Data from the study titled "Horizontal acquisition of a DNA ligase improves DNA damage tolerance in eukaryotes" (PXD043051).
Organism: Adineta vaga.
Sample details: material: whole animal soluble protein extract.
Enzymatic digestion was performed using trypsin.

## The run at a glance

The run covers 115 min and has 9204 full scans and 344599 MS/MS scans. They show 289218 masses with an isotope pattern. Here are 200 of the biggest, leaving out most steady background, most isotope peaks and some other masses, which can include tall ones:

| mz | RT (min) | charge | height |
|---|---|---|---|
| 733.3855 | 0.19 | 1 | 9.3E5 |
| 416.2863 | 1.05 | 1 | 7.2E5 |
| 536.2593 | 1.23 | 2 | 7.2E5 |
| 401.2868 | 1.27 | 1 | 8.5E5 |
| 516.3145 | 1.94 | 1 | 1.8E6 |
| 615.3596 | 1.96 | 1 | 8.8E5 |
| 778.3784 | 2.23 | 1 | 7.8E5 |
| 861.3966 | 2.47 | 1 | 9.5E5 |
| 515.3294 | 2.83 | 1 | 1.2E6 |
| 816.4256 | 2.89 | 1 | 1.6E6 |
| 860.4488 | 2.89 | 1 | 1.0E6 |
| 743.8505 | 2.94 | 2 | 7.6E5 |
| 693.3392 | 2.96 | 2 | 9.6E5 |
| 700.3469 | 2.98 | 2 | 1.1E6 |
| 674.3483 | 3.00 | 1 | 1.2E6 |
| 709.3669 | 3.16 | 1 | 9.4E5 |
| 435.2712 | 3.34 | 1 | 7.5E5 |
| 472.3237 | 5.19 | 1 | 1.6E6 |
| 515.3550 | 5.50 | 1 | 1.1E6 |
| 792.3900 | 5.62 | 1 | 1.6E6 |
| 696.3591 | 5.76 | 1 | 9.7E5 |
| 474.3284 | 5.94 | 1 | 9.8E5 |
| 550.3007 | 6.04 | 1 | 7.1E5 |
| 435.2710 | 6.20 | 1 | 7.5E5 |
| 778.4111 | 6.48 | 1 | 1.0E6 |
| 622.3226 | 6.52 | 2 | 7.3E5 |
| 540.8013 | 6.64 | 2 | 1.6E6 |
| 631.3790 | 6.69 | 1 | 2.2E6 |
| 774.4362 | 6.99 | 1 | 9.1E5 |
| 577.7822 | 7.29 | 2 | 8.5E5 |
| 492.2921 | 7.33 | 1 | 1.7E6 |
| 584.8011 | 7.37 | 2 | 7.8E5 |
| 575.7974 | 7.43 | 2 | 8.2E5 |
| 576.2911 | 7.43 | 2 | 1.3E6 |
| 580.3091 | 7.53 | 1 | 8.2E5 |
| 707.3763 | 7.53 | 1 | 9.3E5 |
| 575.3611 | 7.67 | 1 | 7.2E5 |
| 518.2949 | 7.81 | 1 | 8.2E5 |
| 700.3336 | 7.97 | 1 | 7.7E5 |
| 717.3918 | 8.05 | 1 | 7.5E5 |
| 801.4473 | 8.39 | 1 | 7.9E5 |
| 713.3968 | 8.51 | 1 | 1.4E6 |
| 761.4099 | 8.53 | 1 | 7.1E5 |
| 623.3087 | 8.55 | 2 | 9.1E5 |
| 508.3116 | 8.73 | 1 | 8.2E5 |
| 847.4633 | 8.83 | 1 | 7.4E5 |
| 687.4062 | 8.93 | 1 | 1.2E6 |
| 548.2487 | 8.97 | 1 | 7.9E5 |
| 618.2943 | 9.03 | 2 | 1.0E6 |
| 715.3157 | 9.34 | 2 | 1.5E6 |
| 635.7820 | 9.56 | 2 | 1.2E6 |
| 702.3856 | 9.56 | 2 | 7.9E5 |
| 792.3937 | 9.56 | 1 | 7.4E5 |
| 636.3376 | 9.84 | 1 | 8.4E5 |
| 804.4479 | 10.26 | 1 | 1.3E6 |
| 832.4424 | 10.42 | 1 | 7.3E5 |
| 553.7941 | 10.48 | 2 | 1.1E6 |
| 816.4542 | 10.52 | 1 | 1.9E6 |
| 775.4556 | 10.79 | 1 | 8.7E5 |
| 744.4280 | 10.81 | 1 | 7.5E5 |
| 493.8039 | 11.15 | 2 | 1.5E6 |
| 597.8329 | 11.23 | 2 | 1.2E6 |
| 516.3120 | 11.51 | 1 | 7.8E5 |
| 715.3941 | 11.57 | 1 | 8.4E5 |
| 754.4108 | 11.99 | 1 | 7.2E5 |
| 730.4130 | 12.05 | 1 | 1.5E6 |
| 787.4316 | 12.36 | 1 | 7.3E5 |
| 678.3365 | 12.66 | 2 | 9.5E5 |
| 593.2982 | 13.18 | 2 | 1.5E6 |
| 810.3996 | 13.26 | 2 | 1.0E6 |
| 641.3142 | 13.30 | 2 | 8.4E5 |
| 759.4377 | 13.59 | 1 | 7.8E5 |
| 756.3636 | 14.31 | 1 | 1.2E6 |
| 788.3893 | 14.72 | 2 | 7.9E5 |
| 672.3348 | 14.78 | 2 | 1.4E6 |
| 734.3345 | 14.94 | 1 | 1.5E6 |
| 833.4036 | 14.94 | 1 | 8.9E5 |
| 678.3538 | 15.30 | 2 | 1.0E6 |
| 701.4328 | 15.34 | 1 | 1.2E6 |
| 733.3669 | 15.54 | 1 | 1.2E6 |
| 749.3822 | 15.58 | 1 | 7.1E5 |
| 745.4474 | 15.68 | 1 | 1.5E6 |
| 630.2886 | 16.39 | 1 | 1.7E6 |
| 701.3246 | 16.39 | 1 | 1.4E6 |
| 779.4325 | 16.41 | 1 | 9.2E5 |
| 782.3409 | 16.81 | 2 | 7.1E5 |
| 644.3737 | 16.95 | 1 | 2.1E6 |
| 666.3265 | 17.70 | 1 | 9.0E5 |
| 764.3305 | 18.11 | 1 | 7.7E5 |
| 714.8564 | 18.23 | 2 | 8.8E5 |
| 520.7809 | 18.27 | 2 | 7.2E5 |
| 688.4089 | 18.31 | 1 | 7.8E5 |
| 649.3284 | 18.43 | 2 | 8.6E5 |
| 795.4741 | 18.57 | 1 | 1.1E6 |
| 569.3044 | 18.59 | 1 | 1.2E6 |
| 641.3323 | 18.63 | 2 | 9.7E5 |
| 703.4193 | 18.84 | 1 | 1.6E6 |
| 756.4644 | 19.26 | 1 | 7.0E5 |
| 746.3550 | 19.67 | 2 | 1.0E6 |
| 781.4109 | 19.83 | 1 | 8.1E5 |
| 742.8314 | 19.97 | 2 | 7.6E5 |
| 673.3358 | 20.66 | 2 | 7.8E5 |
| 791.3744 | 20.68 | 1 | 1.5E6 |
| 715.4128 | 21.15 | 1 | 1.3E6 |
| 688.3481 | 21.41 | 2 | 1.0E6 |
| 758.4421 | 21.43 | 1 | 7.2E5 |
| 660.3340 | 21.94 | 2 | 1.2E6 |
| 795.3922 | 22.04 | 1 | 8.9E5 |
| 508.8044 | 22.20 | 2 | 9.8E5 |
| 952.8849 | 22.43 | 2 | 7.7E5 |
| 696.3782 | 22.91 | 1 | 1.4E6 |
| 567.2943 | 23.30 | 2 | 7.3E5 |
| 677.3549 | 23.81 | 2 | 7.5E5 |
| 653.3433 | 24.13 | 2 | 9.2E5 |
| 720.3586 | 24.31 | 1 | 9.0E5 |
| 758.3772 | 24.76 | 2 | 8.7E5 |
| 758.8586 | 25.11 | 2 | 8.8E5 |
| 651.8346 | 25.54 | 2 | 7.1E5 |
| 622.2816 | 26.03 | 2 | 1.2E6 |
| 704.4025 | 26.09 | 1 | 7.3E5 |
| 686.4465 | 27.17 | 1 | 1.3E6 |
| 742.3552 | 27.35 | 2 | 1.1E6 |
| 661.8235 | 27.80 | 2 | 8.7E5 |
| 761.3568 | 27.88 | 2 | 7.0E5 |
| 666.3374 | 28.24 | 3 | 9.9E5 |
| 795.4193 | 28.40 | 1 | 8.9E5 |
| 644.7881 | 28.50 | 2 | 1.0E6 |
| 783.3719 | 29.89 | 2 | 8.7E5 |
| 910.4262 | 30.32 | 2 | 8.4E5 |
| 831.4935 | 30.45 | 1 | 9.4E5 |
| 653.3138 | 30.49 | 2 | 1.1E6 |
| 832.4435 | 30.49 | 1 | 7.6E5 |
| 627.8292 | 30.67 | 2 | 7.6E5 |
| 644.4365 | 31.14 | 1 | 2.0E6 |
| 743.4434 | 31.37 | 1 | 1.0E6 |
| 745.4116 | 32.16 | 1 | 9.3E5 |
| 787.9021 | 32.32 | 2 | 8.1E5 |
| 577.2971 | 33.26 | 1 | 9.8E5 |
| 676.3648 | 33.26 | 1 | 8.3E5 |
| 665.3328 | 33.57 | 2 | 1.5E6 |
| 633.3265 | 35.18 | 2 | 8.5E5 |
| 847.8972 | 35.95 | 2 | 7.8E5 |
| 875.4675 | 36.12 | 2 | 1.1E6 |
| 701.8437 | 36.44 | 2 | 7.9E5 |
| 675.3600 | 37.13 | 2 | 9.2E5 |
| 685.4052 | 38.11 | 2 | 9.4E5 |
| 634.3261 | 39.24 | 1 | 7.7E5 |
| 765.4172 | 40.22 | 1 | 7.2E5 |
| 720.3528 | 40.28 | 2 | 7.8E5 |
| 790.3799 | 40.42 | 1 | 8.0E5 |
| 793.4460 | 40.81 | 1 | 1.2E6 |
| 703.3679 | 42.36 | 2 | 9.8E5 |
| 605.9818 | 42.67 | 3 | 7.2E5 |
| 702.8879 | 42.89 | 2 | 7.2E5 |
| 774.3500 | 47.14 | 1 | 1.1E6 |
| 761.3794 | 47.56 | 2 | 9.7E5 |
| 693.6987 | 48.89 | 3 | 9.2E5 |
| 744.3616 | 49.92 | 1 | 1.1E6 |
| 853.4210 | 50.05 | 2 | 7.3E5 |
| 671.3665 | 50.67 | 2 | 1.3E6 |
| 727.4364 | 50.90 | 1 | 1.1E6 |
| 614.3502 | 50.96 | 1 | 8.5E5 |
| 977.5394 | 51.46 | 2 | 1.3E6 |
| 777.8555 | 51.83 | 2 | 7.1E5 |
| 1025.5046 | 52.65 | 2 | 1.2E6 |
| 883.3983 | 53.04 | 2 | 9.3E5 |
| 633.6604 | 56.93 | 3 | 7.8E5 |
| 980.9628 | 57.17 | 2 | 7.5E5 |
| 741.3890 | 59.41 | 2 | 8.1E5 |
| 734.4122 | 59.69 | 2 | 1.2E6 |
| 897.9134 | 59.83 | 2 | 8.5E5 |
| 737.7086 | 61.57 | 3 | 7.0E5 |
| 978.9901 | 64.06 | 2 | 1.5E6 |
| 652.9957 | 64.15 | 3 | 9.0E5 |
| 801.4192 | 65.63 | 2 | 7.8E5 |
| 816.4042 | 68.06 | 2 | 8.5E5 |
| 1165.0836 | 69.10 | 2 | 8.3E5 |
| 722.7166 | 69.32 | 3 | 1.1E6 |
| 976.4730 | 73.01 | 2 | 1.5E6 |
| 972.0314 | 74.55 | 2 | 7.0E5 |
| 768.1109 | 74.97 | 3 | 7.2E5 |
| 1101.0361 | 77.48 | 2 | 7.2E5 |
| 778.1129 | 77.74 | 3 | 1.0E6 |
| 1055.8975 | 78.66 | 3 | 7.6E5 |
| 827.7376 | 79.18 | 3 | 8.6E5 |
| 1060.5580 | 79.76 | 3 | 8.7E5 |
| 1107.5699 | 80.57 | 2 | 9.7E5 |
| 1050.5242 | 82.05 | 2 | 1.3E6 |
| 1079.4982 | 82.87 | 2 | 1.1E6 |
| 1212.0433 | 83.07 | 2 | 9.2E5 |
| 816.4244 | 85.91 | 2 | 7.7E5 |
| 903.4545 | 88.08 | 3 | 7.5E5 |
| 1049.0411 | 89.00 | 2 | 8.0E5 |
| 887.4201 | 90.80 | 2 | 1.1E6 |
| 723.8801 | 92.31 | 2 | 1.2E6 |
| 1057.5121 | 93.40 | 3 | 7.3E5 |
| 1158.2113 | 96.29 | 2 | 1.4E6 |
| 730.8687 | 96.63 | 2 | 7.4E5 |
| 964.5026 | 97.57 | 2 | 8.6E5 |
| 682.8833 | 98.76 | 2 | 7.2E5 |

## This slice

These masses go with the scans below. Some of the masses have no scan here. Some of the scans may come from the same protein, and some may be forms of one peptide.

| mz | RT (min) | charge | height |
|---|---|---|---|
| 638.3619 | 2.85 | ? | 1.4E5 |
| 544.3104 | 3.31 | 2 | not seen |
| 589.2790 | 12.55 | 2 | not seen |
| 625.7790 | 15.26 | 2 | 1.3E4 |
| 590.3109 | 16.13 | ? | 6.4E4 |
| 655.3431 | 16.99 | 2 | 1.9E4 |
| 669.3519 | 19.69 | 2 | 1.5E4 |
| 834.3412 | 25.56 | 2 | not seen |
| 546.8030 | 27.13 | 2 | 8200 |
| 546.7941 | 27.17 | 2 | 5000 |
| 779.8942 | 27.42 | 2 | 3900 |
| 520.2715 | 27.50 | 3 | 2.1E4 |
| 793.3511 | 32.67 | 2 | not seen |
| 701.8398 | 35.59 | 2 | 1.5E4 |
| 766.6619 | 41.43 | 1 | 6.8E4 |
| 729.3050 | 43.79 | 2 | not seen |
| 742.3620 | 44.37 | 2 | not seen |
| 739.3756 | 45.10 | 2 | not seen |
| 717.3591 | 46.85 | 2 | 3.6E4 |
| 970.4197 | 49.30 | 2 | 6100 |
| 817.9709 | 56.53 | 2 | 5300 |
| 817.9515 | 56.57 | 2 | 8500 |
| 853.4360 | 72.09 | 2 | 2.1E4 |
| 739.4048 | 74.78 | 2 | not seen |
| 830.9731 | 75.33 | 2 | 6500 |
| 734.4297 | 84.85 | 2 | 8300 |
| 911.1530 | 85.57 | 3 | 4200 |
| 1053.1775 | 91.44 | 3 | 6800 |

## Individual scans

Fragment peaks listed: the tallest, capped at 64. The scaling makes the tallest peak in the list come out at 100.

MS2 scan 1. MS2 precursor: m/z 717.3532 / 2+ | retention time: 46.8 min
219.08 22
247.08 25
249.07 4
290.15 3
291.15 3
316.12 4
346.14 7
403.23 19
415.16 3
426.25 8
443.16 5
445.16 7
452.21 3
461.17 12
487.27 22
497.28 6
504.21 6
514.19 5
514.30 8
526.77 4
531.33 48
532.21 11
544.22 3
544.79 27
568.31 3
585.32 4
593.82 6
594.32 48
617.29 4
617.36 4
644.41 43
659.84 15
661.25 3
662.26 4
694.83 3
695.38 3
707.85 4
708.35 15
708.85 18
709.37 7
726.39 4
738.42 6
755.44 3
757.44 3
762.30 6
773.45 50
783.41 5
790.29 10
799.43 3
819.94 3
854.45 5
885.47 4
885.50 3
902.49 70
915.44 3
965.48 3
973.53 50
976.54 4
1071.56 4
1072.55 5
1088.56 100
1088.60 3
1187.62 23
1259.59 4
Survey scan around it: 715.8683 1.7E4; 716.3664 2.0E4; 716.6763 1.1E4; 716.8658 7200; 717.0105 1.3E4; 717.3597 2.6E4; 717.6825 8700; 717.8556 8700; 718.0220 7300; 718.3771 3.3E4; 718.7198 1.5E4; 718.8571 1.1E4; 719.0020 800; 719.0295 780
Fragment ions: y2 (290.15); y3 (403.23); y4 (531.33); y5 (644.41); y6 (773.45); y7 (902.49); y8 (973.53); y8++ (487.27); y9 (1088.56); y9++ (544.79); y10 (1187.62); y10++ (594.32); y11++ (659.84); b2 (247.08); b3 (346.14); b4 (461.17); b5 (532.21); b6 (661.25); b7 (790.29); b11 (1259.59); y4-NH3 (514.30); y6-H2O (755.44); y7-NH3 (885.47); y10-H2O++ (585.32); b4-H2O (443.16); b5-H2O (514.19); a2 (219.08); a5 (504.21); a7 (762.30); prec-H2O++ (708.35); prec-NH3++ (708.85); DAE internal (316.12); DAEE internal (445.16)
Peptide candidates: {"DMVDAEEIKLDR": 0.99}
Protein: Diacylglycerol kinase (EDS130_LOCUS1522, A0A813NBX1, Adineta ricciae)

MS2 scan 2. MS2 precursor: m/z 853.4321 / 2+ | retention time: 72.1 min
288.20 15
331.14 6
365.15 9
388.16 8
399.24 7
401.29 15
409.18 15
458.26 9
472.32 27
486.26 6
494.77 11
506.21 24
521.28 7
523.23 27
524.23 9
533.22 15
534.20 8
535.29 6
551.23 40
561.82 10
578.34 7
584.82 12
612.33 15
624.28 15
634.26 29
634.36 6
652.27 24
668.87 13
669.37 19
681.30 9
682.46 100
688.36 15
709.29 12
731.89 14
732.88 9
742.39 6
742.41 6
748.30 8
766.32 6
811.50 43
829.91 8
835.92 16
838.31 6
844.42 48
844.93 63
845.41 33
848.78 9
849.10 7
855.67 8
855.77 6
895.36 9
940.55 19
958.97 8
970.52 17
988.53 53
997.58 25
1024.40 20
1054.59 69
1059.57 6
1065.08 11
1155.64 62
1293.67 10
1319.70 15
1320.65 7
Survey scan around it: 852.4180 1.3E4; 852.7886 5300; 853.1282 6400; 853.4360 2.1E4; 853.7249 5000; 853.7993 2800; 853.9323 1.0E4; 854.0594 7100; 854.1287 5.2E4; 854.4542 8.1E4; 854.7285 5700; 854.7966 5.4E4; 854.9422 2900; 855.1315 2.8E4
Fragment ions: y2 (288.20); y3 (401.29); y4 (472.32); y6 (682.46); y7 (811.50); y8 (940.55); y9 (997.58); y10 (1054.59); y11 (1155.64); y13++ (688.36); y14++ (731.89); b3 (331.14); b4 (388.16); b5 (551.23); b6 (652.27); b7 (709.29); b8 (766.32); b9 (895.36); b10 (1024.40); b5-H2O (533.22); b6-H2O (634.26); b8-H2O (748.30); a5 (523.23); a6 (624.28); a7 (681.30); prec-H2O++ (844.42); prec-NH3++ (844.93); GSGY internal (365.15)
Peptide candidates: {"WGSGYTGGEEPLALLR": 0.98}
Protein: Diacylglycerol kinase (EDS130_LOCUS1522, A0A813NBX1, Adineta ricciae)

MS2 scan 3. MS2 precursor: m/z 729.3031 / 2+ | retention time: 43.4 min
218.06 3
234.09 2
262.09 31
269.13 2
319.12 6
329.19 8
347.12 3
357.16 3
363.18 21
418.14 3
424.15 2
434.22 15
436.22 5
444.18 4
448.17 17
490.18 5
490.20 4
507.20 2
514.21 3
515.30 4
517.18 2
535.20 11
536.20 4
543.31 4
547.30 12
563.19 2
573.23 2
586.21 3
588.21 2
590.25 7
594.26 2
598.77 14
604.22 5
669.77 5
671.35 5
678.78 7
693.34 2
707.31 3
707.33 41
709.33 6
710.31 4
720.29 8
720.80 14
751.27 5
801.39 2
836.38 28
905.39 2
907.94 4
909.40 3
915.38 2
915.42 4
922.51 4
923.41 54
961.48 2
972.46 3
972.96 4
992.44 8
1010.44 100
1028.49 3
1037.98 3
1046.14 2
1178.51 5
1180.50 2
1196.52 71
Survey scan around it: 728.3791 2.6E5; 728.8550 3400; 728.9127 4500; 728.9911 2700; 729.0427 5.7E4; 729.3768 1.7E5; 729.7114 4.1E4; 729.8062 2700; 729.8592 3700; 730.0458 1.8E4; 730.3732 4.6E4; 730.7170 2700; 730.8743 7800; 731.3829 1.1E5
Fragment ions: y3 (363.18); y4 (434.22); y5 (547.30); y6 (707.33); y7 (836.38); y8 (923.41); y9 (1010.44); y10 (1196.52); y10++ (598.77); y11++ (678.78); b2 (262.09); b3 (448.17); b4 (535.20); b6 (751.27); y8-H2O (905.39); y9-H2O (992.44); y10-H2O (1178.51); y10-NH3++ (590.25); y11-H2O++ (669.77); b4-H2O (517.18); b5-H2O (604.22); a2 (234.09); a4 (507.20); prec-H2O++ (720.29); C(cam)W-CO internal (319.12); C(cam)W internal (347.12); WSSE internal (490.20)
Peptide candidates: {"TC(cam)WSSEC(cam)LAGMR": 0.99}
Protein: Diacylglycerol kinase (EDS130_LOCUS1522, A0A813NBX1, Adineta ricciae)

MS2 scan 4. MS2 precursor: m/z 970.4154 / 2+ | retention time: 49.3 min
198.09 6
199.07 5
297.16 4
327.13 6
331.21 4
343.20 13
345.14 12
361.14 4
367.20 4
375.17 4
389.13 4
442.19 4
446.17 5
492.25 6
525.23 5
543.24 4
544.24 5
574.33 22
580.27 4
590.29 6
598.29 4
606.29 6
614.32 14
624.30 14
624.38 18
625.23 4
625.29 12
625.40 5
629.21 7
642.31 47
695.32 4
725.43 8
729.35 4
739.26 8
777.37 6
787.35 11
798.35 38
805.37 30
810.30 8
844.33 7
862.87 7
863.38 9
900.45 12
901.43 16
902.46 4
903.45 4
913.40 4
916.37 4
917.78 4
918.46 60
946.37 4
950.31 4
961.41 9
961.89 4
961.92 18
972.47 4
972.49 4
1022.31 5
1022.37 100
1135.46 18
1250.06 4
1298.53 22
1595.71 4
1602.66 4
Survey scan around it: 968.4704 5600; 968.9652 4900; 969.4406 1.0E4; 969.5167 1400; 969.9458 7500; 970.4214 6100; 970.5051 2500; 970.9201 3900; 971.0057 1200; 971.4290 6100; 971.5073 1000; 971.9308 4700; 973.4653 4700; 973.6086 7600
Fragment ions: no ion series assigned
Peptide candidates: no confident match

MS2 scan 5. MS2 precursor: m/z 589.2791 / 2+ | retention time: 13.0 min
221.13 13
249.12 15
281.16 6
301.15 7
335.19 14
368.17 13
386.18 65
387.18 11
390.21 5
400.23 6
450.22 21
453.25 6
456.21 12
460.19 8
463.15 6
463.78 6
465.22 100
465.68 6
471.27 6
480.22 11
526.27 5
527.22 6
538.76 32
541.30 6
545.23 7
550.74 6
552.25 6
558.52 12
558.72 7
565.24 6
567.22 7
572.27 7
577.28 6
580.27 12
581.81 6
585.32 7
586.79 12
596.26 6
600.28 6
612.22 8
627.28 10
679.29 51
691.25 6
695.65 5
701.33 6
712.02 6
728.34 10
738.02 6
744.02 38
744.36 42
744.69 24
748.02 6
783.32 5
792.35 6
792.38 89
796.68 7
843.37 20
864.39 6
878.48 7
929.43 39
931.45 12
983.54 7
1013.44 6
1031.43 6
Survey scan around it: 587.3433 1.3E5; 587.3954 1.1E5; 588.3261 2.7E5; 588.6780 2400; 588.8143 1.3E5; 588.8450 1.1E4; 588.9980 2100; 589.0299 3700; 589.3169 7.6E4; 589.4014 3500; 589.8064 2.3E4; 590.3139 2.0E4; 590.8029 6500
Fragment ions: y3 (335.19); y4 (450.22); y5 (565.24); y6 (679.29); y7 (792.38); y8 (929.43); y8++ (465.22); y9++ (538.76); b2 (249.12); b3 (386.18); b6 (728.34); b7 (843.37); y8-H2O++ (456.21); b3-H2O (368.17); b9-H2O (1013.44); a2 (221.13); prec-H2O++ (580.27); HIND internal (480.22)
Peptide candidates: {"TFHINDDSTK": 0.99}
Protein: Diacylglycerol kinase (EDS130_LOCUS1522, A0A813NBX1, Adineta ricciae)

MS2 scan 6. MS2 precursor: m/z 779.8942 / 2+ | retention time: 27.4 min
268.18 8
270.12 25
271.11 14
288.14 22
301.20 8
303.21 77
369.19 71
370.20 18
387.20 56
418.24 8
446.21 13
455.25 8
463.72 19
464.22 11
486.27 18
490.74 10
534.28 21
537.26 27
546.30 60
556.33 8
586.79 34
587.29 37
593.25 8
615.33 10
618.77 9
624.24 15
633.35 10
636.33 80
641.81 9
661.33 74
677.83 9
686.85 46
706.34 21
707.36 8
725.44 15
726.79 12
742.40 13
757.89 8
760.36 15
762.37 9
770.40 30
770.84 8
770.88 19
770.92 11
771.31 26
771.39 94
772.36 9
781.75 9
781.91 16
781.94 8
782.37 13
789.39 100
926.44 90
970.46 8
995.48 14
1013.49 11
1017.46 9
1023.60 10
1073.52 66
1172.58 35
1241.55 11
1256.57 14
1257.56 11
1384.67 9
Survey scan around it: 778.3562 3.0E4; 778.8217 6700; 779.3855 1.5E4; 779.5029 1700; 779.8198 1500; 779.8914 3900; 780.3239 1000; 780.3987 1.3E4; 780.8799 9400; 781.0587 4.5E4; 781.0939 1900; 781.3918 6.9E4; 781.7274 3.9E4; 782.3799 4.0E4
Fragment ions: y2 (303.21); y3 (418.24); y4 (546.30); y5 (661.33); y6 (789.39); y7 (926.44); y7++ (463.72); y8 (1073.52); y8++ (537.26); y9 (1172.58); y9++ (586.79); y10++ (636.33); y11++ (686.85); b2 (288.14); b3 (387.20); b4 (486.27); b5 (633.35); b6 (770.40); b8 (1013.49); b10 (1256.57); b11 (1384.67); y6-NH3 (772.36); b2-H2O (270.12); b3-H2O (369.19); b5-H2O (615.33); b8-H2O (995.48); a6 (742.40); prec-H2O++ (770.88); prec-NH3++ (771.39); y9++ iso1 (587.29)
Peptide candidates: {"WTVVFHQDQDKR": 0.99}
Protein: Diacylglycerol kinase (EDS130_LOCUS1522, A0A813NBX1, Adineta ricciae)

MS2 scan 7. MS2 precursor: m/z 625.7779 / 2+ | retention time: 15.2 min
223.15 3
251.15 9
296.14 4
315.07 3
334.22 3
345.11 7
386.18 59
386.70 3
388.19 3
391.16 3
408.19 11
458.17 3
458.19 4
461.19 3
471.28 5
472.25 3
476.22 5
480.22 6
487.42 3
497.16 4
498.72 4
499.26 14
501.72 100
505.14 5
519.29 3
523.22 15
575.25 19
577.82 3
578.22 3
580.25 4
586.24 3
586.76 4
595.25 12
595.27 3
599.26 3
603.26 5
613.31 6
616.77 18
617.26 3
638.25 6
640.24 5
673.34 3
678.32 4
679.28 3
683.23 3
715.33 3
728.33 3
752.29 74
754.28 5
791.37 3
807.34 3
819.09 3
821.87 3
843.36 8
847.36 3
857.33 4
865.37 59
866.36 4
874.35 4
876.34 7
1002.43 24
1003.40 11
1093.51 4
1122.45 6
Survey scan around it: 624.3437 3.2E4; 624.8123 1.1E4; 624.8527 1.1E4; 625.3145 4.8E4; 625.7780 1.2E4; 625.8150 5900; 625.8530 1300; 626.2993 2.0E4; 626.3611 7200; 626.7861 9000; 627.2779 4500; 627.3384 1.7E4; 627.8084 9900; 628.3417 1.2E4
Fragment ions: y3 (408.19); y4 (523.22); y5 (638.25); y6 (752.29); y7 (865.37); y8 (1002.43); y8++ (501.72); y9++ (575.25); b3 (386.18); b4 (499.26); b5 (613.31); b6 (728.33); b7 (843.36); b8 (1003.40); y3-NH3 (391.16); y7-H2O (847.36); prec-H2O++ (616.77); prec-NH3++ (617.26); HI-CO internal (223.15); HI internal (251.15); NDD internal (345.11); INDD internal (458.19); HIND internal (480.22); NDDC(cam) internal (505.14)
Peptide candidates: {"TFHINDDC(cam)TK": 0.99}
Protein: a variant or close relative of Diacylglycerol kinase (EDS130_LOCUS1522, A0A813NBX1, Adineta ricciae)

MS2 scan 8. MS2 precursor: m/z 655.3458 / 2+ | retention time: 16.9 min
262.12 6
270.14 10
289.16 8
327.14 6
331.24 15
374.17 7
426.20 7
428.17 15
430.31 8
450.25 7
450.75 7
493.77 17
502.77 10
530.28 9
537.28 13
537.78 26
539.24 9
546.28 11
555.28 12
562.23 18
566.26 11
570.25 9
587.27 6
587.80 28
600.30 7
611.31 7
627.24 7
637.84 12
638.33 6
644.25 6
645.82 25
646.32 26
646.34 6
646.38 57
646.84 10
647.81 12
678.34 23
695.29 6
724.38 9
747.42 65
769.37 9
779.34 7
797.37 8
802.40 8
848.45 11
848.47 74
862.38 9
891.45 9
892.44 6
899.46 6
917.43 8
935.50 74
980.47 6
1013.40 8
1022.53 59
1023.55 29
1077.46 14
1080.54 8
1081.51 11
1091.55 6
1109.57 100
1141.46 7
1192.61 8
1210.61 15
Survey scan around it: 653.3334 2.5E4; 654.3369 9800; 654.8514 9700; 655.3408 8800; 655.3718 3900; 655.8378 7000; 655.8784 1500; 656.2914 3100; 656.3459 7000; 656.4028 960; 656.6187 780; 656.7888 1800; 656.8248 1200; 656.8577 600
Fragment ions: y3 (331.24); y4 (430.31); y6 (646.38); y7 (747.42); y8 (848.47); y9 (935.50); y10 (1022.53); y11 (1109.57); y11++ (555.28); y12 (1210.61); y10-H2O++ (502.77); y11-H2O (1091.55); y11-H2O++ (546.28); y12-H2O (1192.61); b3-H2O (270.14); b9-H2O (862.38); prec-H2O++ (646.34); prec-NH3++ (646.84)
Peptide candidates: {"VTSSSTTSEVIAK": 0.99}
Protein: a variant or close relative of Diacylglycerol kinase (EDS130_LOCUS1522, A0A813NBX1, Adineta ricciae)

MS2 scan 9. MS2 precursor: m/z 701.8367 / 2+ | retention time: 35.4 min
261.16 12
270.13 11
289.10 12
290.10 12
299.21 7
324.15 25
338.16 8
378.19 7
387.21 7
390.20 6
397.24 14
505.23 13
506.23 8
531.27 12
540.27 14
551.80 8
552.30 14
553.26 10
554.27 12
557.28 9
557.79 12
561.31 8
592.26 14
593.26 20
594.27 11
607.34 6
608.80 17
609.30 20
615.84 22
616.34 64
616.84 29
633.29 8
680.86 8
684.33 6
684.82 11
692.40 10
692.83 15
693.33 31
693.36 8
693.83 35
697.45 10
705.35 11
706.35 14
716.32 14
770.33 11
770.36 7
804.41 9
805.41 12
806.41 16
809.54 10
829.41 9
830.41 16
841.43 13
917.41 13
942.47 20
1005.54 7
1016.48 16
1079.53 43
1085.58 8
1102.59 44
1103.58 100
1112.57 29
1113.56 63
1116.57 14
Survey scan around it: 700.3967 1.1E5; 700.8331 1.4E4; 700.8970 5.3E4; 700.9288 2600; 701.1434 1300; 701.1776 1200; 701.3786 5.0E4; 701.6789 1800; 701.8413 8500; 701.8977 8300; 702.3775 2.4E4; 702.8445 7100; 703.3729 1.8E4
Against scan 6, the neutral mass is about 156.12 Da lighter. Recurring here: scan 6's b3. Shifted by that mass, divided by the ion's charge: scan 6's y7 to 770.33 (y6 here), y8 to 917.41 (y7 here), y9 to 1016.48 (y8 here), y11++ to 608.80 (y10++ here).
Fragment ions: y3 (390.20); y4 (505.23); y5 (633.29); y6 (770.33); y7 (917.41); y8 (1016.48); y10++ (608.80); b3 (387.21); b2-H2O (270.13); prec-H2O++ (692.83); prec-NH3++ (693.33); y10++ iso1 (609.30); prec-NH3++ iso1 (693.83)
Peptide candidates: {"WTVVFHQDQDK": 0.90}
Protein: Diacylglycerol kinase (EDS130_LOCUS1522, A0A813NBX1, Adineta ricciae)

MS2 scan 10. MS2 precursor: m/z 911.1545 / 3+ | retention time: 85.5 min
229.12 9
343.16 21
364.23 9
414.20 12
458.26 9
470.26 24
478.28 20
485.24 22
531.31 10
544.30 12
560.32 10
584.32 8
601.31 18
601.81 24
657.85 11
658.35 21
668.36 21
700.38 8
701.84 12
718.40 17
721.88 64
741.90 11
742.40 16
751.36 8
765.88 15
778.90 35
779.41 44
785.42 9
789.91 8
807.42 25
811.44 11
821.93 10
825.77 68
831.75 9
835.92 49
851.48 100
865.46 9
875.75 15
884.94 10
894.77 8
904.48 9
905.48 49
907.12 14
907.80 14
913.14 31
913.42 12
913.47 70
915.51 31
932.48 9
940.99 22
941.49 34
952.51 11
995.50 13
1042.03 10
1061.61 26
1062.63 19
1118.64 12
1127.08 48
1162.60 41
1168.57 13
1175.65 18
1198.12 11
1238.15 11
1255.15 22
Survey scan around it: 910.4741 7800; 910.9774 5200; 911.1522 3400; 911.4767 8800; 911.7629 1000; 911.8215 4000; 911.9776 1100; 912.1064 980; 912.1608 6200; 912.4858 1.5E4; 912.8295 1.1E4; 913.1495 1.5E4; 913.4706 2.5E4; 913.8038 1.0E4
Fragment ions: y4 (584.32); y7 (851.48); y9 (1061.61); y9++ (531.31); y10 (1118.64); y11 (1175.65); y23+++ (865.46); b3 (364.23); b4 (478.28); b8++ (470.26); b10++ (601.31); b11++ (657.85); b12++ (721.88); b13++ (778.90); b14++ (807.42); b15++ (835.92); b17++ (940.99); b17-NH3++ (932.48); prec-NH3+++ (905.48); b10++ iso1 (601.81); b13++ iso1 (779.41); b17++ iso1 (941.49)
Peptide candidates: {"HLLNPHQVFDLQNGGPLPGLYVFR": 0.90}
Protein: Diacylglycerol kinase (EDS130_LOCUS1522, A0A813NBX1, Adineta ricciae)

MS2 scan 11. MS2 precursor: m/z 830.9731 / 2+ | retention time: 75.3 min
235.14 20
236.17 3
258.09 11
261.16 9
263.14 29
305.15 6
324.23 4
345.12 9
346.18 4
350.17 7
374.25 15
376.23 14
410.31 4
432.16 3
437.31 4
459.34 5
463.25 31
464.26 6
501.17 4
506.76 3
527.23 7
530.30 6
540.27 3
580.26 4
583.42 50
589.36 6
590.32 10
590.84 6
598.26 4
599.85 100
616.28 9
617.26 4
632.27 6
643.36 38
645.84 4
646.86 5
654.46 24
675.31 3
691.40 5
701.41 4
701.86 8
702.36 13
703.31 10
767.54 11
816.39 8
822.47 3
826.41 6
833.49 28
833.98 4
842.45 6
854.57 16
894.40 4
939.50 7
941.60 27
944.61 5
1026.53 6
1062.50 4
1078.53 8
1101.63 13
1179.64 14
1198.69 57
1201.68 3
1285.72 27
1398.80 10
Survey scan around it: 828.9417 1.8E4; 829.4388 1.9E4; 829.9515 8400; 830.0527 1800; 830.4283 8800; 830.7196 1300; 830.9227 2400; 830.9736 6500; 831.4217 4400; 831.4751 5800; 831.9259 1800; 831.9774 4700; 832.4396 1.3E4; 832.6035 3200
Fragment ions: y5 (583.42); y6 (654.46); y7 (767.54); y8 (854.57); y9 (941.60); y10 (1101.63); y11 (1198.69); y11++ (599.85); y12 (1285.72); y12++ (643.36); y13 (1398.80); b2 (263.14); b3 (376.23); b4 (463.25); b8 (894.40); b10 (1078.53); y11-H2O++ (590.84); y13-NH3++ (691.40); a2 (235.14); prec-NH3++ (822.47); PC(cam) internal (258.09); PIL internal (324.23); SPC(cam) internal (345.12); PILI internal (437.31); PC(cam)SSIA internal (616.28)
Peptide candidates: {"YVISPC(cam)SSIAPILIK": 0.99}
Protein: a variant or close relative of Diacylglycerol kinase (EDS130_LOCUS1522, A0A813NBX1, Adineta ricciae)

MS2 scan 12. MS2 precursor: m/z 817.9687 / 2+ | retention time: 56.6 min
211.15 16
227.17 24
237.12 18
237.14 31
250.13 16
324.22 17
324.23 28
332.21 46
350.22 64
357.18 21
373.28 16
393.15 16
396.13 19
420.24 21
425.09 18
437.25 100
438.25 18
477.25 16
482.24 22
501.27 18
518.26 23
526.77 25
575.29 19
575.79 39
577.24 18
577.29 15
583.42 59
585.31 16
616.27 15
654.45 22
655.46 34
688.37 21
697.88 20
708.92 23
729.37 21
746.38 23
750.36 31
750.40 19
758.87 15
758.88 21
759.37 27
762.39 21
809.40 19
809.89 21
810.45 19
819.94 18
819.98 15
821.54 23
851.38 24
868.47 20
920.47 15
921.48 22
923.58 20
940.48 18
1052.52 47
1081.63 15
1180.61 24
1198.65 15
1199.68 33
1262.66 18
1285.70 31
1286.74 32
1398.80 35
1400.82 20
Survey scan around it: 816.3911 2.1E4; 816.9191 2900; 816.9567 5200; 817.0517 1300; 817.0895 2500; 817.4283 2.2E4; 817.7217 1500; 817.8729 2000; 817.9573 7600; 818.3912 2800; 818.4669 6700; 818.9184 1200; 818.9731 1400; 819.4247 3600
Fragment ions: y3 (373.28); y5 (583.42); y6 (654.45); y12 (1285.70); y13 (1398.80); b2 (237.14); b3 (350.22); b4 (437.25); b10 (1052.52); b10++ (526.77); b11++ (575.29); b12 (1262.66); b13++ (688.37); b3-H2O (332.21); b9-H2O++ (482.24); PIL internal (324.23)
Peptide candidates: {"HVISPC(cam)SSIAPILIK": 0.99}
Protein: Diacylglycerol kinase (EDS130_LOCUS1522, A0A813NBX1, Adineta ricciae)

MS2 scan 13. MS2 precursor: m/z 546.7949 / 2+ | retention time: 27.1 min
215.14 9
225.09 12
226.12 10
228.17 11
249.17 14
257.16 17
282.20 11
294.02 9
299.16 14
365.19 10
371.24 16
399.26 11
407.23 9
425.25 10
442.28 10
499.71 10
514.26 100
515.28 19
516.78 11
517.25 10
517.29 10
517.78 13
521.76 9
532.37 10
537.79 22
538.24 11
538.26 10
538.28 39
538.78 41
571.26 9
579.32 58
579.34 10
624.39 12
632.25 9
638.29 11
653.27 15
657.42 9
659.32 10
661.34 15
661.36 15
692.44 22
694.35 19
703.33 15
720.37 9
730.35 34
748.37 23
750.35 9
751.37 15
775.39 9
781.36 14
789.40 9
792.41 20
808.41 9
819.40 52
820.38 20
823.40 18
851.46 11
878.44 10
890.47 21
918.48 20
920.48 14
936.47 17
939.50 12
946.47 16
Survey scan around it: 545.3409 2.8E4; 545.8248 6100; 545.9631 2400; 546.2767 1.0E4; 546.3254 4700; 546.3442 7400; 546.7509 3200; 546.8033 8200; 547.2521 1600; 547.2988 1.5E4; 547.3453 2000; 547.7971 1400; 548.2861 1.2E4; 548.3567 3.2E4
Fragment ions: y5 (579.32); y6 (694.35); y7 (823.40); y8 (936.47); b4 (514.26); b5 (661.34); b6 (748.37); b7 (819.40); b8 (918.48); y2-NH3 (257.16); b6-H2O (730.35); a3 (371.24); a6 (720.37); prec-H2O++ (537.79); prec-NH3++ (538.28); prec-NH3++ iso1 (538.78)
Peptide candidates: {"RLEDFSAVR": 0.99}
Protein: a variant or close relative of Diacylglycerol kinase (EDS130_LOCUS1522, A0A813NBX1, Adineta ricciae)

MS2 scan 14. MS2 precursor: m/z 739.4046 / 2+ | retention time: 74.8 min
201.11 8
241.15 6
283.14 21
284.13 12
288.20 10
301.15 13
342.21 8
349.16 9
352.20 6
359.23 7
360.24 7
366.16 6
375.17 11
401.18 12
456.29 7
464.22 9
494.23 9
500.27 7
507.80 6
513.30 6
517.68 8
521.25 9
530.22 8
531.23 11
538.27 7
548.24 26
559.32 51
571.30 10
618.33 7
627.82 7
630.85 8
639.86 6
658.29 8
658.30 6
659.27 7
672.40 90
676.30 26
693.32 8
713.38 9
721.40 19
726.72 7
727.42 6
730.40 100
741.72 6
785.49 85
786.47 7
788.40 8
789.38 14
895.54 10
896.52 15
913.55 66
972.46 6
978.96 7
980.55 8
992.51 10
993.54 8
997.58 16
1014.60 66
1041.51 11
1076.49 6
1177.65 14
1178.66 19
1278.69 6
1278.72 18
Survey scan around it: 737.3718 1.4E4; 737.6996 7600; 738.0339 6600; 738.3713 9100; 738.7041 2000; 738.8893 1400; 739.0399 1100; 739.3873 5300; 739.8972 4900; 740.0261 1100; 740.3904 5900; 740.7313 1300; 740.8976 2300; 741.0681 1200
Fragment ions: y2 (288.20); y3 (359.23); y5 (559.32); y6 (672.40); y7 (785.49); y8 (913.55); y9 (1014.60); y9++ (507.80); y10 (1177.65); y11 (1278.69); y11++ (639.86); b3 (301.15); b4 (464.22); b6 (693.32); y8-H2O (895.54); y8-NH3 (896.52); y9-NH3 (997.58); y11-H2O++ (630.85); b3-H2O (283.14); b3-NH3 (284.13); b5-NH3 (548.24); b6-NH3 (676.30); b7-H2O (788.40); b7-NH3 (789.38); prec-H2O++ (730.40); TQIL internal (456.29)
Peptide candidates: {"QATYTQILEAALR": 0.99}
Protein: Diacylglycerol kinase (EDS130_LOCUS1522, A0A813NBX1, Adineta ricciae)

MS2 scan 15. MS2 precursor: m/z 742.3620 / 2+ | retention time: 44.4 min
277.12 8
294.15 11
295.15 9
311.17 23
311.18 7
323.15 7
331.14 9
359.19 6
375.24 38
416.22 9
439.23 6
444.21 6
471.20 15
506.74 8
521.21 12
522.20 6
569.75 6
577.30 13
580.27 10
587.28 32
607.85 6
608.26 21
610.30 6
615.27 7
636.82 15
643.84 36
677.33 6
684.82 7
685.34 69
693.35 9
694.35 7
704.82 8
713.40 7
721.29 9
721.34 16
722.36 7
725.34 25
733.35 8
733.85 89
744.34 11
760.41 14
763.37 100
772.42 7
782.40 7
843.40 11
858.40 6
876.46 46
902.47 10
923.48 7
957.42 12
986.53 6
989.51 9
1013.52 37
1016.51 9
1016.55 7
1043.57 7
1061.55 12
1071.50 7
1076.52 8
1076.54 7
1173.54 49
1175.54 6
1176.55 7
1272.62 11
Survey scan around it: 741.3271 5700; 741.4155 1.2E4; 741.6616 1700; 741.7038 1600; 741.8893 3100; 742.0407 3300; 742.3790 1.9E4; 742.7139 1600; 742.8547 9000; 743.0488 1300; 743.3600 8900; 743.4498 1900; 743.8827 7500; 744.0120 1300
Fragment ions: y3 (375.24); y5 (577.30); y6 (763.37); y7 (876.46); y8 (1013.52); y9 (1173.54); y9++ (587.28); y10 (1272.62); y10++ (636.82); y11++ (685.34); b3 (311.17); b4 (471.20); b5 (608.26); b6 (721.34); b3-NH3 (294.15); a5 (580.27); a6 (693.35); prec-H2O++ (733.35); prec-NH3++ (733.85)
Peptide candidates: {"NPVC(cam)HIWSDISR": 0.99}
Protein: a variant or close relative of Diacylglycerol kinase (EDS130_LOCUS1522, A0A813NBX1, Adineta ricciae)

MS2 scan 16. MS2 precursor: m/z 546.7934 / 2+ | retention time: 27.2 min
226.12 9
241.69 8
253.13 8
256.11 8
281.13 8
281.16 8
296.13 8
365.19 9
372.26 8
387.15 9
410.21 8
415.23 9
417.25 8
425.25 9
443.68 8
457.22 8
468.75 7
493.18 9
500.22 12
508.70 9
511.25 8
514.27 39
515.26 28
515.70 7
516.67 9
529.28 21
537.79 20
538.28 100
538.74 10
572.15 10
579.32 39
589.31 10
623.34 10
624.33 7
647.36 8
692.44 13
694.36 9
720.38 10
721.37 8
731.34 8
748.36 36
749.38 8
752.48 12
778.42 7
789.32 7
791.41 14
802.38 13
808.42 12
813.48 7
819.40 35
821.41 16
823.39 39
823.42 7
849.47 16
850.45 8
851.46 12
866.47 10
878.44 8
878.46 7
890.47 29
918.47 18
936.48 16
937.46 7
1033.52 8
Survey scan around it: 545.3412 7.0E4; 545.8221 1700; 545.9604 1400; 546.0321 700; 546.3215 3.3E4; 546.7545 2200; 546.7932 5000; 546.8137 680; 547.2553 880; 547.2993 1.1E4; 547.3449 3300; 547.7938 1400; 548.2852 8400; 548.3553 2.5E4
The same precursor as scan 13 and at about the same time. The peaks in common include that scan's b4, b6, b7, b8, y5, y6, y7 and y8.
Fragment ions: y5 (579.32); y6 (694.36); y7 (823.39); y8 (936.48); y8++ (468.75); b4 (514.27); b6 (748.36); b7 (819.40); b7++ (410.21); b8 (918.47); y4-NH3 (415.23); y5-H2O++ (281.16); b6-NH3 (731.34); b7-NH3 (802.38); a6 (720.38); a7 (791.41); prec-H2O++ (537.79); prec-NH3++ (538.28)
Peptide candidates: {"RLEDFSAVR": 0.95}
Protein: a variant or close relative of Diacylglycerol kinase (EDS130_LOCUS1522, A0A813NBX1, Adineta ricciae)

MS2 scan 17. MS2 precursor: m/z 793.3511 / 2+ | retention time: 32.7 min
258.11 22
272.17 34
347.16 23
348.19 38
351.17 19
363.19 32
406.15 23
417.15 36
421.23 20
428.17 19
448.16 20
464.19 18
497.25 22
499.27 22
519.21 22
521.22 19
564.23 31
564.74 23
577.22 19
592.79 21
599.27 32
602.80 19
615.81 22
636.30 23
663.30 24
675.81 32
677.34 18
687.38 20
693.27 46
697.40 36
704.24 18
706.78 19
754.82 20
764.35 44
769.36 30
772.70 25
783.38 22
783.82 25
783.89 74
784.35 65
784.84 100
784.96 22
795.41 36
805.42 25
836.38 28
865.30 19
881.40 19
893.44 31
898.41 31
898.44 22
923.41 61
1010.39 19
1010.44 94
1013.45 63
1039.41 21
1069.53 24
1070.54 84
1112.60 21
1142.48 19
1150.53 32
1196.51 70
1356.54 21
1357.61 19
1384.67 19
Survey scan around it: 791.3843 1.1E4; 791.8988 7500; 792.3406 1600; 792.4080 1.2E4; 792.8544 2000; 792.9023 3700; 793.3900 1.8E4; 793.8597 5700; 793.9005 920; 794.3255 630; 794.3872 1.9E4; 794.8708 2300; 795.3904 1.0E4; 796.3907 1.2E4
Relative to scan 3, this peptide measures about 128.10 Da heavier. The peaks in common include scan 3's y3, y7, y8, y9 and y10. Moved by the same mass: that scan's b4 to 663.30 (b5 here).
Fragment ions: y3 (363.19); y7 (836.38); y8 (923.41); y9 (1010.44); y10 (1196.51); y11 (1356.54); b5 (663.30); b8 (1039.41); prec-H2O++ (784.35); prec-NH3++ (784.84)
Peptide candidates: {"KTC(cam)WSSEC(cam)LAGMR": 0.99}
Protein: Diacylglycerol kinase (EDS130_LOCUS1522, A0A813NBX1, Adineta ricciae)

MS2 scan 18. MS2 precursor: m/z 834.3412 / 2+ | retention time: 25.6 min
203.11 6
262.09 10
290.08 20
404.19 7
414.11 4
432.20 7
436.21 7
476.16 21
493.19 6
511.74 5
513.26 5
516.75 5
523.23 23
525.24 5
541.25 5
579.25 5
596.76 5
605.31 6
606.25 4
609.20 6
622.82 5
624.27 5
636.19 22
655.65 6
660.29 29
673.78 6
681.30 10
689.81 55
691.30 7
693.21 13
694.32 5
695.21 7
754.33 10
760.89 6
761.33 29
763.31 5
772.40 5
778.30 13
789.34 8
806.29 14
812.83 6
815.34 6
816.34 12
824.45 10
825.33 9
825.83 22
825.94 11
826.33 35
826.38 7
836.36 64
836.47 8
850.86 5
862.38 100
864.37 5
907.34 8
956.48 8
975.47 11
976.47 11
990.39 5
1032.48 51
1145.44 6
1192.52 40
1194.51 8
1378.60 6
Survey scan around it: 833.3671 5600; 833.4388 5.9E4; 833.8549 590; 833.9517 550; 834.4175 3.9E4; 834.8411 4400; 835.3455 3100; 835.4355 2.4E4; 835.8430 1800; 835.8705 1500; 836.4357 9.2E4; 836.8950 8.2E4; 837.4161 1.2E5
Fragment ions: y4 (523.23); y5 (660.29); y6 (761.33); y7 (862.38); y8 (975.47); y9 (1032.48); y9++ (516.75); y10 (1192.52); y10++ (596.76); y11 (1378.60); y11++ (689.81); y12++ (754.33); b2 (290.08); b3 (476.16); b4 (636.19); b5 (693.21); b6 (806.29); b7 (907.34); b9 (1145.44); y11-NH3++ (681.30); b8-H2O (990.39); a2 (262.09); a6 (778.30); prec-H2O++ (825.33); prec-NH3++ (825.83); prec-NH3++ iso1 (826.33); y8 iso1 (976.47)
Peptide candidates: {"C(cam)EWC(cam)GITTHSTC(cam)R": 0.99}
Protein: Diacylglycerol kinase (EDS130_LOCUS1522, A0A813NBX1, Adineta ricciae)

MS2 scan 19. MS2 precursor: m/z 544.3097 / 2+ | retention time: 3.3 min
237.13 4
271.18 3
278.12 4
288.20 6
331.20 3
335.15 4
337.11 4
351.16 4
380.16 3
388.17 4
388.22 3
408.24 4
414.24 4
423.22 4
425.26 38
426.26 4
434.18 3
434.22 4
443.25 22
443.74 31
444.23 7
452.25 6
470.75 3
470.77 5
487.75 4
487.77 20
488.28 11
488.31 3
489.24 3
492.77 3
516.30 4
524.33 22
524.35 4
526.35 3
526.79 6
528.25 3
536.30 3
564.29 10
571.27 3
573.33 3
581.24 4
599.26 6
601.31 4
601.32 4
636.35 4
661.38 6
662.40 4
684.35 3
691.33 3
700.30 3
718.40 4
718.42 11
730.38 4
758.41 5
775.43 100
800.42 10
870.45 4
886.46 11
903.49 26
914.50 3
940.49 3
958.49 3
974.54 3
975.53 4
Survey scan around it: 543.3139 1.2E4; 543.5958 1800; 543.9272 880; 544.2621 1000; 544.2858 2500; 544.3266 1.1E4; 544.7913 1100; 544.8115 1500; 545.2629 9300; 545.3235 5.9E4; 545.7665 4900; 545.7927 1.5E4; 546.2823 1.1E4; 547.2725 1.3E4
Fragment ions: y2 (288.20); y3 (425.26); y4 (524.33); y5 (661.38); y5++ (331.20); y6 (718.42); y7 (775.43); y7++ (388.22); y8 (903.49); y8++ (452.25); y9 (974.54); y9++ (487.77); b6 (564.29); b8 (800.42); y2-NH3 (271.18); y3-NH3 (408.24); y7-NH3 (758.41); y8-NH3 (886.46); y8-NH3++ (443.74); a6 (536.30); HV internal (237.13)
Peptide candidates: {"LAQGGHVHIR": 0.99}
Protein: Diacylglycerol kinase (EDS130_LOCUS1522, A0A813NBX1, Adineta ricciae)

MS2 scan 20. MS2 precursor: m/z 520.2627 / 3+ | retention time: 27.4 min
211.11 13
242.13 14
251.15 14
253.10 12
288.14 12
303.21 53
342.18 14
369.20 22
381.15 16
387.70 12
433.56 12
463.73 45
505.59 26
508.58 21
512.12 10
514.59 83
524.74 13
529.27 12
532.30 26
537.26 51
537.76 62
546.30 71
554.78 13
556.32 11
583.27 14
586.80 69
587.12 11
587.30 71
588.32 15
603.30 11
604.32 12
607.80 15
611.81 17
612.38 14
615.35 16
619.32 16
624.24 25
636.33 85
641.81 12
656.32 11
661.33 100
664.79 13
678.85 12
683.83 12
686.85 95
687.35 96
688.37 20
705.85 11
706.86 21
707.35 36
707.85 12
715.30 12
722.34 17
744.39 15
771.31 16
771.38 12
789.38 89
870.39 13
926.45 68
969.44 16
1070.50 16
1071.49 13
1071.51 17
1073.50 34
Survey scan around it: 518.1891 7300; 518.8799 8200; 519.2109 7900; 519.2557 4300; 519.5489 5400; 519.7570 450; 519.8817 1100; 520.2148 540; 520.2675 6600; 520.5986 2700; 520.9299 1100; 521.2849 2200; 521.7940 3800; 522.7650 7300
Same neutral mass as scan 6, in a different charge state and at about the same time. The peaks in common include that scan's y6, y7, y7++, y8, y8++, y9++, y10++ and y11++.
Fragment ions: y2 (303.21); y4 (546.30); y5 (661.33); y6 (789.38); y7 (926.45); y7++ (463.73); y8 (1073.50); y8++ (537.26); y9++ (586.80); y10++ (636.33); y11++ (686.85); b2 (288.14); y4-NH3 (529.27); y6-H2O (771.38); b3-H2O (369.20); b11-H2O++ (683.83); prec-NH3+++ (514.59); HQD internal (381.15); y8++ iso1 (537.76); y9++ iso1 (587.30); y11++ iso1 (687.35)
Peptide candidates: {"WTVVFHQDQDKR": 0.99}
Protein: Diacylglycerol kinase (EDS130_LOCUS1522, A0A813NBX1, Adineta ricciae)

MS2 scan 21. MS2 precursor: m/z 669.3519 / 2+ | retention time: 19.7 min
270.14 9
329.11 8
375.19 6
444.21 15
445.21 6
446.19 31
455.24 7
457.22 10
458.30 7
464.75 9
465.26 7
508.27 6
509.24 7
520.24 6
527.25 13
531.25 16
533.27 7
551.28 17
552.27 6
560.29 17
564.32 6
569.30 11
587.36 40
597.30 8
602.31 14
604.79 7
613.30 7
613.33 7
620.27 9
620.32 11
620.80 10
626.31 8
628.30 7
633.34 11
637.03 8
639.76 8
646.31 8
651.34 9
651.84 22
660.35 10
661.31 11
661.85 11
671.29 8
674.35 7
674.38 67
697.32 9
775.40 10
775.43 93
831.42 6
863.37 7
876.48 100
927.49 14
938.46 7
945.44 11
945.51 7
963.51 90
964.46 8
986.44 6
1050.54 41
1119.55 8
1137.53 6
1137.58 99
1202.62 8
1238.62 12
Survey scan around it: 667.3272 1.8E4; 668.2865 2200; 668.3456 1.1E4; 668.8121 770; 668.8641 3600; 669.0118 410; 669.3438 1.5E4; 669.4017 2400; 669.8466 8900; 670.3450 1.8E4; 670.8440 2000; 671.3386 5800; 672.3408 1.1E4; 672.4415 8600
Fragment ions: y4 (458.30); y5 (587.36); y6 (674.38); y7 (775.43); y8 (876.48); y9 (963.51); y10 (1050.54); y11 (1137.58); y11++ (569.30); y12 (1238.62); b4 (375.19); y9-H2O (945.51); y11-H2O (1119.55); y11-H2O++ (560.29); b3-H2O (270.14); b5-H2O (444.21); b7-H2O (646.31); prec-H2O++ (660.35)
Peptide candidates: {"VTSSSTTSEVIAR": 0.99}
Protein: a variant or close relative of Diacylglycerol kinase (EDS130_LOCUS1522, A0A813NBX1, Adineta ricciae)

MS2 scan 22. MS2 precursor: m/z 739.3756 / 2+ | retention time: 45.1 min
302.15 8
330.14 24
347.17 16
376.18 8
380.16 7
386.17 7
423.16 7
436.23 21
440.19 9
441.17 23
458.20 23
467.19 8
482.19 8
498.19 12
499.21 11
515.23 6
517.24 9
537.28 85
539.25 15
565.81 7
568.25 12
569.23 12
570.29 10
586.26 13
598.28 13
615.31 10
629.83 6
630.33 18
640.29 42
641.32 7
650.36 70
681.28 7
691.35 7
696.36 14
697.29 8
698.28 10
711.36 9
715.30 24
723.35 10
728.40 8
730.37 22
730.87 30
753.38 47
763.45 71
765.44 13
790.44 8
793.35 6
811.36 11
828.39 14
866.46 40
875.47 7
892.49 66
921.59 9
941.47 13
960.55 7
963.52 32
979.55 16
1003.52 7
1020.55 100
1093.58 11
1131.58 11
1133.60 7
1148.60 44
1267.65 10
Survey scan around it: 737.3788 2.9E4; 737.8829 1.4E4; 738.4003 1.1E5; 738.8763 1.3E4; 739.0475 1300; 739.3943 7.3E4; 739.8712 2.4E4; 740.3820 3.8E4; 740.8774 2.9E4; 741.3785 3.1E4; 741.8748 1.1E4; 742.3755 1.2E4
Fragment ions: y3 (436.23); y4 (537.28); y5 (650.36); y6 (763.45); y7 (892.49); y8 (963.52); y9 (1020.55); y10 (1148.60); b4 (330.14); b5 (458.20); b6 (515.23); b7 (586.26); b8 (715.30); b9 (828.39); b10 (941.47); y7-NH3 (875.47); y9-NH3 (1003.52); y10-NH3 (1131.58); y10-H2O++ (565.81); y11-H2O++ (629.83); y11-NH3++ (630.33); b5-H2O (440.19); b5-NH3 (441.17); b6-NH3 (498.19); b7-H2O (568.25); b7-NH3 (569.23); b8-H2O (697.29); b8-NH3 (698.28); b9-NH3 (811.36); a4 (302.15); prec-H2O++ (730.37); prec-NH3++ (730.87); QGAE internal (386.17)
Peptide candidates: {"SGGQQGAELITNFR": 0.99}
Protein: Diacylglycerol kinase (EDS130_LOCUS1522, A0A813NBX1, Adineta ricciae)

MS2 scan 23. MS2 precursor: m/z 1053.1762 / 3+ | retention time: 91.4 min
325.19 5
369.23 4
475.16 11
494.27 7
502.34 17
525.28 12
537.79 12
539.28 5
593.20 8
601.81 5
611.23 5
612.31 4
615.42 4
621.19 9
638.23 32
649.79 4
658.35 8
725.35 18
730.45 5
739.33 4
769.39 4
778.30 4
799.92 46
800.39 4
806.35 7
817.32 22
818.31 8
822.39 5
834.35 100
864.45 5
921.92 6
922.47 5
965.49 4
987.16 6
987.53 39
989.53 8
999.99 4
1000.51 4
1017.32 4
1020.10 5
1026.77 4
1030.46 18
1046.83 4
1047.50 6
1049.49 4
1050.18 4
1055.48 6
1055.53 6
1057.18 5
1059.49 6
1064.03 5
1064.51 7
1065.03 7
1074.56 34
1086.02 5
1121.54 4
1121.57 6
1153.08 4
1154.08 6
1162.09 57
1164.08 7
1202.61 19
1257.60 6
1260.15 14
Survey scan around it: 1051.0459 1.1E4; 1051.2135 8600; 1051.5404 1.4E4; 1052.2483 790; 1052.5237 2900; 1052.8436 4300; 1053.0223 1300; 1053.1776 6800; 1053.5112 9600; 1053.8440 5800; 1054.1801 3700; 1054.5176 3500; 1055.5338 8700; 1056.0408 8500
Fragment ions: y4 (502.34); y5 (615.42); y6 (730.45); y17++ (1000.51); y18++ (1064.51); b4 (475.16); b5 (638.23); b7 (834.35); b9 (1030.46); b11 (1257.60); y18-H2O++ (1055.53); y20-NH3++ (1154.08); b5-NH3 (621.19); b7-NH3 (817.32); a7 (806.35); prec-NH3+++ (1047.50); PVQ internal (325.19); PWLQ internal (525.28); PVQVD internal (539.28)
Peptide candidates: {"MNNDYPVPVQVDGEPWLQPPC(triox)DITIIR": 0.30}
Protein: Diacylglycerol kinase (EDS130_LOCUS1522, A0A813NBX1, Adineta ricciae), if the peptide is right

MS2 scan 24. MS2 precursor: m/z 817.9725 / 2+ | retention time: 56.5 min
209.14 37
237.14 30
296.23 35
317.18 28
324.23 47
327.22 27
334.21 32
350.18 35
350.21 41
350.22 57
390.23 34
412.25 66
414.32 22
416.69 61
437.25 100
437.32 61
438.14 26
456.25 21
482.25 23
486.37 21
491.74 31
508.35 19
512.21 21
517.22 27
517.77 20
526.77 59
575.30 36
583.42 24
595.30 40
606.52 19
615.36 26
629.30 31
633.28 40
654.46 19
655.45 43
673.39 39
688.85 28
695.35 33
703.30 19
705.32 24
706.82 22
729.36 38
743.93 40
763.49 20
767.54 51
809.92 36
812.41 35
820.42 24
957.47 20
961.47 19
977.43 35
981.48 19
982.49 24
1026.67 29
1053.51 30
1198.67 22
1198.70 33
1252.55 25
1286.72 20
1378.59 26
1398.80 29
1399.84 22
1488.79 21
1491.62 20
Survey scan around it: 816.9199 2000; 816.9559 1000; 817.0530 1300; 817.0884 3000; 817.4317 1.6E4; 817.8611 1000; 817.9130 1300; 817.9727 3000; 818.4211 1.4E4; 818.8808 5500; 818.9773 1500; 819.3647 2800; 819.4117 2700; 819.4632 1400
Same precursor as scan 12 and at about the same time. The peaks in common include scan 12's b2, b3, b4, b10++, b11++, y5, y6 and y13.
Fragment ions: y4 (486.37); y5 (583.42); y6 (654.46); y7 (767.54); y11 (1198.70); y13 (1398.80); b2 (237.14); b3 (350.21); b4 (437.25); b9 (981.48); b10++ (526.77); b11++ (575.30); b9-H2O++ (482.25); b10-H2O++ (517.77); a2 (209.14); PIL internal (324.23); PILI internal (437.32)
Peptide candidates: {"HVISPC(cam)SSIAPILIK": 0.99}
Protein: Diacylglycerol kinase (EDS130_LOCUS1522, A0A813NBX1, Adineta ricciae)

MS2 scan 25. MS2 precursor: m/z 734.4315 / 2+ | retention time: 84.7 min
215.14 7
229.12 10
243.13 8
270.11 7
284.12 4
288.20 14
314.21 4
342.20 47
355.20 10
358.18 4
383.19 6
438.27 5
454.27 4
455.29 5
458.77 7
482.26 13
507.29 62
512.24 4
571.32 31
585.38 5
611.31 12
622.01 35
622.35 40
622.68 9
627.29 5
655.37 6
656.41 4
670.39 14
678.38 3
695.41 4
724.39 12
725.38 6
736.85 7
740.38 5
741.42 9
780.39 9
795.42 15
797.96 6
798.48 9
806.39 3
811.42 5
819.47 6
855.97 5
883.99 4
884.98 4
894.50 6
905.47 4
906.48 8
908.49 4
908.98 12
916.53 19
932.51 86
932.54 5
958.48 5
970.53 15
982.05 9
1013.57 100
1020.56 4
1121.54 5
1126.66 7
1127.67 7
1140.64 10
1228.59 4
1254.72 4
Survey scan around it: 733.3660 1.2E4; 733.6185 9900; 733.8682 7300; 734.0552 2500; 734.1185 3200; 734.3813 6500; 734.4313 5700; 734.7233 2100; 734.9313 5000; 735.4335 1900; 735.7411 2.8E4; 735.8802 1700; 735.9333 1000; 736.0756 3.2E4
Fragment ions: y5 (585.38); y6 (656.41); y7 (819.47); y8 (916.53); y8++ (458.77); y9 (1013.57); y9++ (507.29); y10 (1126.66); b2 (229.12); b3 (342.20); b4 (455.29); a3 (314.21); PPY internal (358.18); y10 iso1 (1127.67)
Peptide candidates: {"DIIIPPYAISIPR": 0.95}
Protein: Diacylglycerol kinase (EDS130_LOCUS1522, A0A813NBX1, Adineta ricciae)

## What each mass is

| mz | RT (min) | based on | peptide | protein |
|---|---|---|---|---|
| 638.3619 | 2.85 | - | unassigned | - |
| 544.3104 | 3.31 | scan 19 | LAQGGHVHIR | Diacylglycerol kinase (A0A813NBX1) |
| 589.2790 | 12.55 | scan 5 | TFHINDDSTK | Diacylglycerol kinase (A0A813NBX1) |
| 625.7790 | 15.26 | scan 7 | TFHINDDC(cam)TK | a variant or close relative of Diacylglycerol kinase (A0A813NBX1) |
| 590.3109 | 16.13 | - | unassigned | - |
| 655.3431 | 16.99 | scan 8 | VTSSSTTSEVIAK | a variant or close relative of Diacylglycerol kinase (A0A813NBX1) |
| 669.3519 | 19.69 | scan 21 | VTSSSTTSEVIAR | a variant or close relative of Diacylglycerol kinase (A0A813NBX1) |
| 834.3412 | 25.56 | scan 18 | C(cam)EWC(cam)GITTHSTC(cam)R | Diacylglycerol kinase (A0A813NBX1) |
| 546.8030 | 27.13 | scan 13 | RLEDFSAVR | a variant or close relative of Diacylglycerol kinase (A0A813NBX1) |
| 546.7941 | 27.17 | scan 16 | RLEDFSAVR | a variant or close relative of Diacylglycerol kinase (A0A813NBX1) |
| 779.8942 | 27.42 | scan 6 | WTVVFHQDQDKR | Diacylglycerol kinase (A0A813NBX1) |
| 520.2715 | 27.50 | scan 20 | WTVVFHQDQDKR | Diacylglycerol kinase (A0A813NBX1) |
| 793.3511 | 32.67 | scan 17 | KTC(cam)WSSEC(cam)LAGMR | Diacylglycerol kinase (A0A813NBX1) |
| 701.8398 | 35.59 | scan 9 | WTVVFHQDQDK | Diacylglycerol kinase (A0A813NBX1) |
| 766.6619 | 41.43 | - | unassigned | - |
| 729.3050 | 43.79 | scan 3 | TC(cam)WSSEC(cam)LAGMR | Diacylglycerol kinase (A0A813NBX1) |
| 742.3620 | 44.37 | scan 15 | NPVC(cam)HIWSDISR | a variant or close relative of Diacylglycerol kinase (A0A813NBX1) |
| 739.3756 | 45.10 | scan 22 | SGGQQGAELITNFR | Diacylglycerol kinase (A0A813NBX1) |
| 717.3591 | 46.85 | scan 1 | DMVDAEEIKLDR | Diacylglycerol kinase (A0A813NBX1) |
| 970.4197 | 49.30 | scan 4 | unassigned | - |
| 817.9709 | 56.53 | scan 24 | HVISPC(cam)SSIAPILIK | Diacylglycerol kinase (A0A813NBX1) |
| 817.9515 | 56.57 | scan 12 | HVISPC(cam)SSIAPILIK | Diacylglycerol kinase (A0A813NBX1) |
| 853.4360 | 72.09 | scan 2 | WGSGYTGGEEPLALLR | Diacylglycerol kinase (A0A813NBX1) |
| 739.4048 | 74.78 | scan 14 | QATYTQILEAALR | Diacylglycerol kinase (A0A813NBX1) |
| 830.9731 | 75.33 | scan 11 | YVISPC(cam)SSIAPILIK | a variant or close relative of Diacylglycerol kinase (A0A813NBX1) |
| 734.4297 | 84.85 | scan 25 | DIIIPPYAISIPR | Diacylglycerol kinase (A0A813NBX1) |
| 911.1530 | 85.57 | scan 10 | HLLNPHQVFDLQNGGPLPGLYVFR | Diacylglycerol kinase (A0A813NBX1) |
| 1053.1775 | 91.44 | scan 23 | MNNDYPVPVQVDGEPWLQPPC(triox)DITIIR (only a guess) | Diacylglycerol kinase (A0A813NBX1), if the peptide is right |

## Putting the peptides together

- Scans 1, 2, 3, 5, 6, 7, 8, 9, 10, 11, 12, 13, 14, 15, 16, 17, 18, 19, 20, 21, 22, 24 and 25: 20 peptides of Diacylglycerol kinase (EDS130_LOCUS1522, A0A813NBX1, Adineta ricciae) or of its close relatives. Scan 23 may belong here too.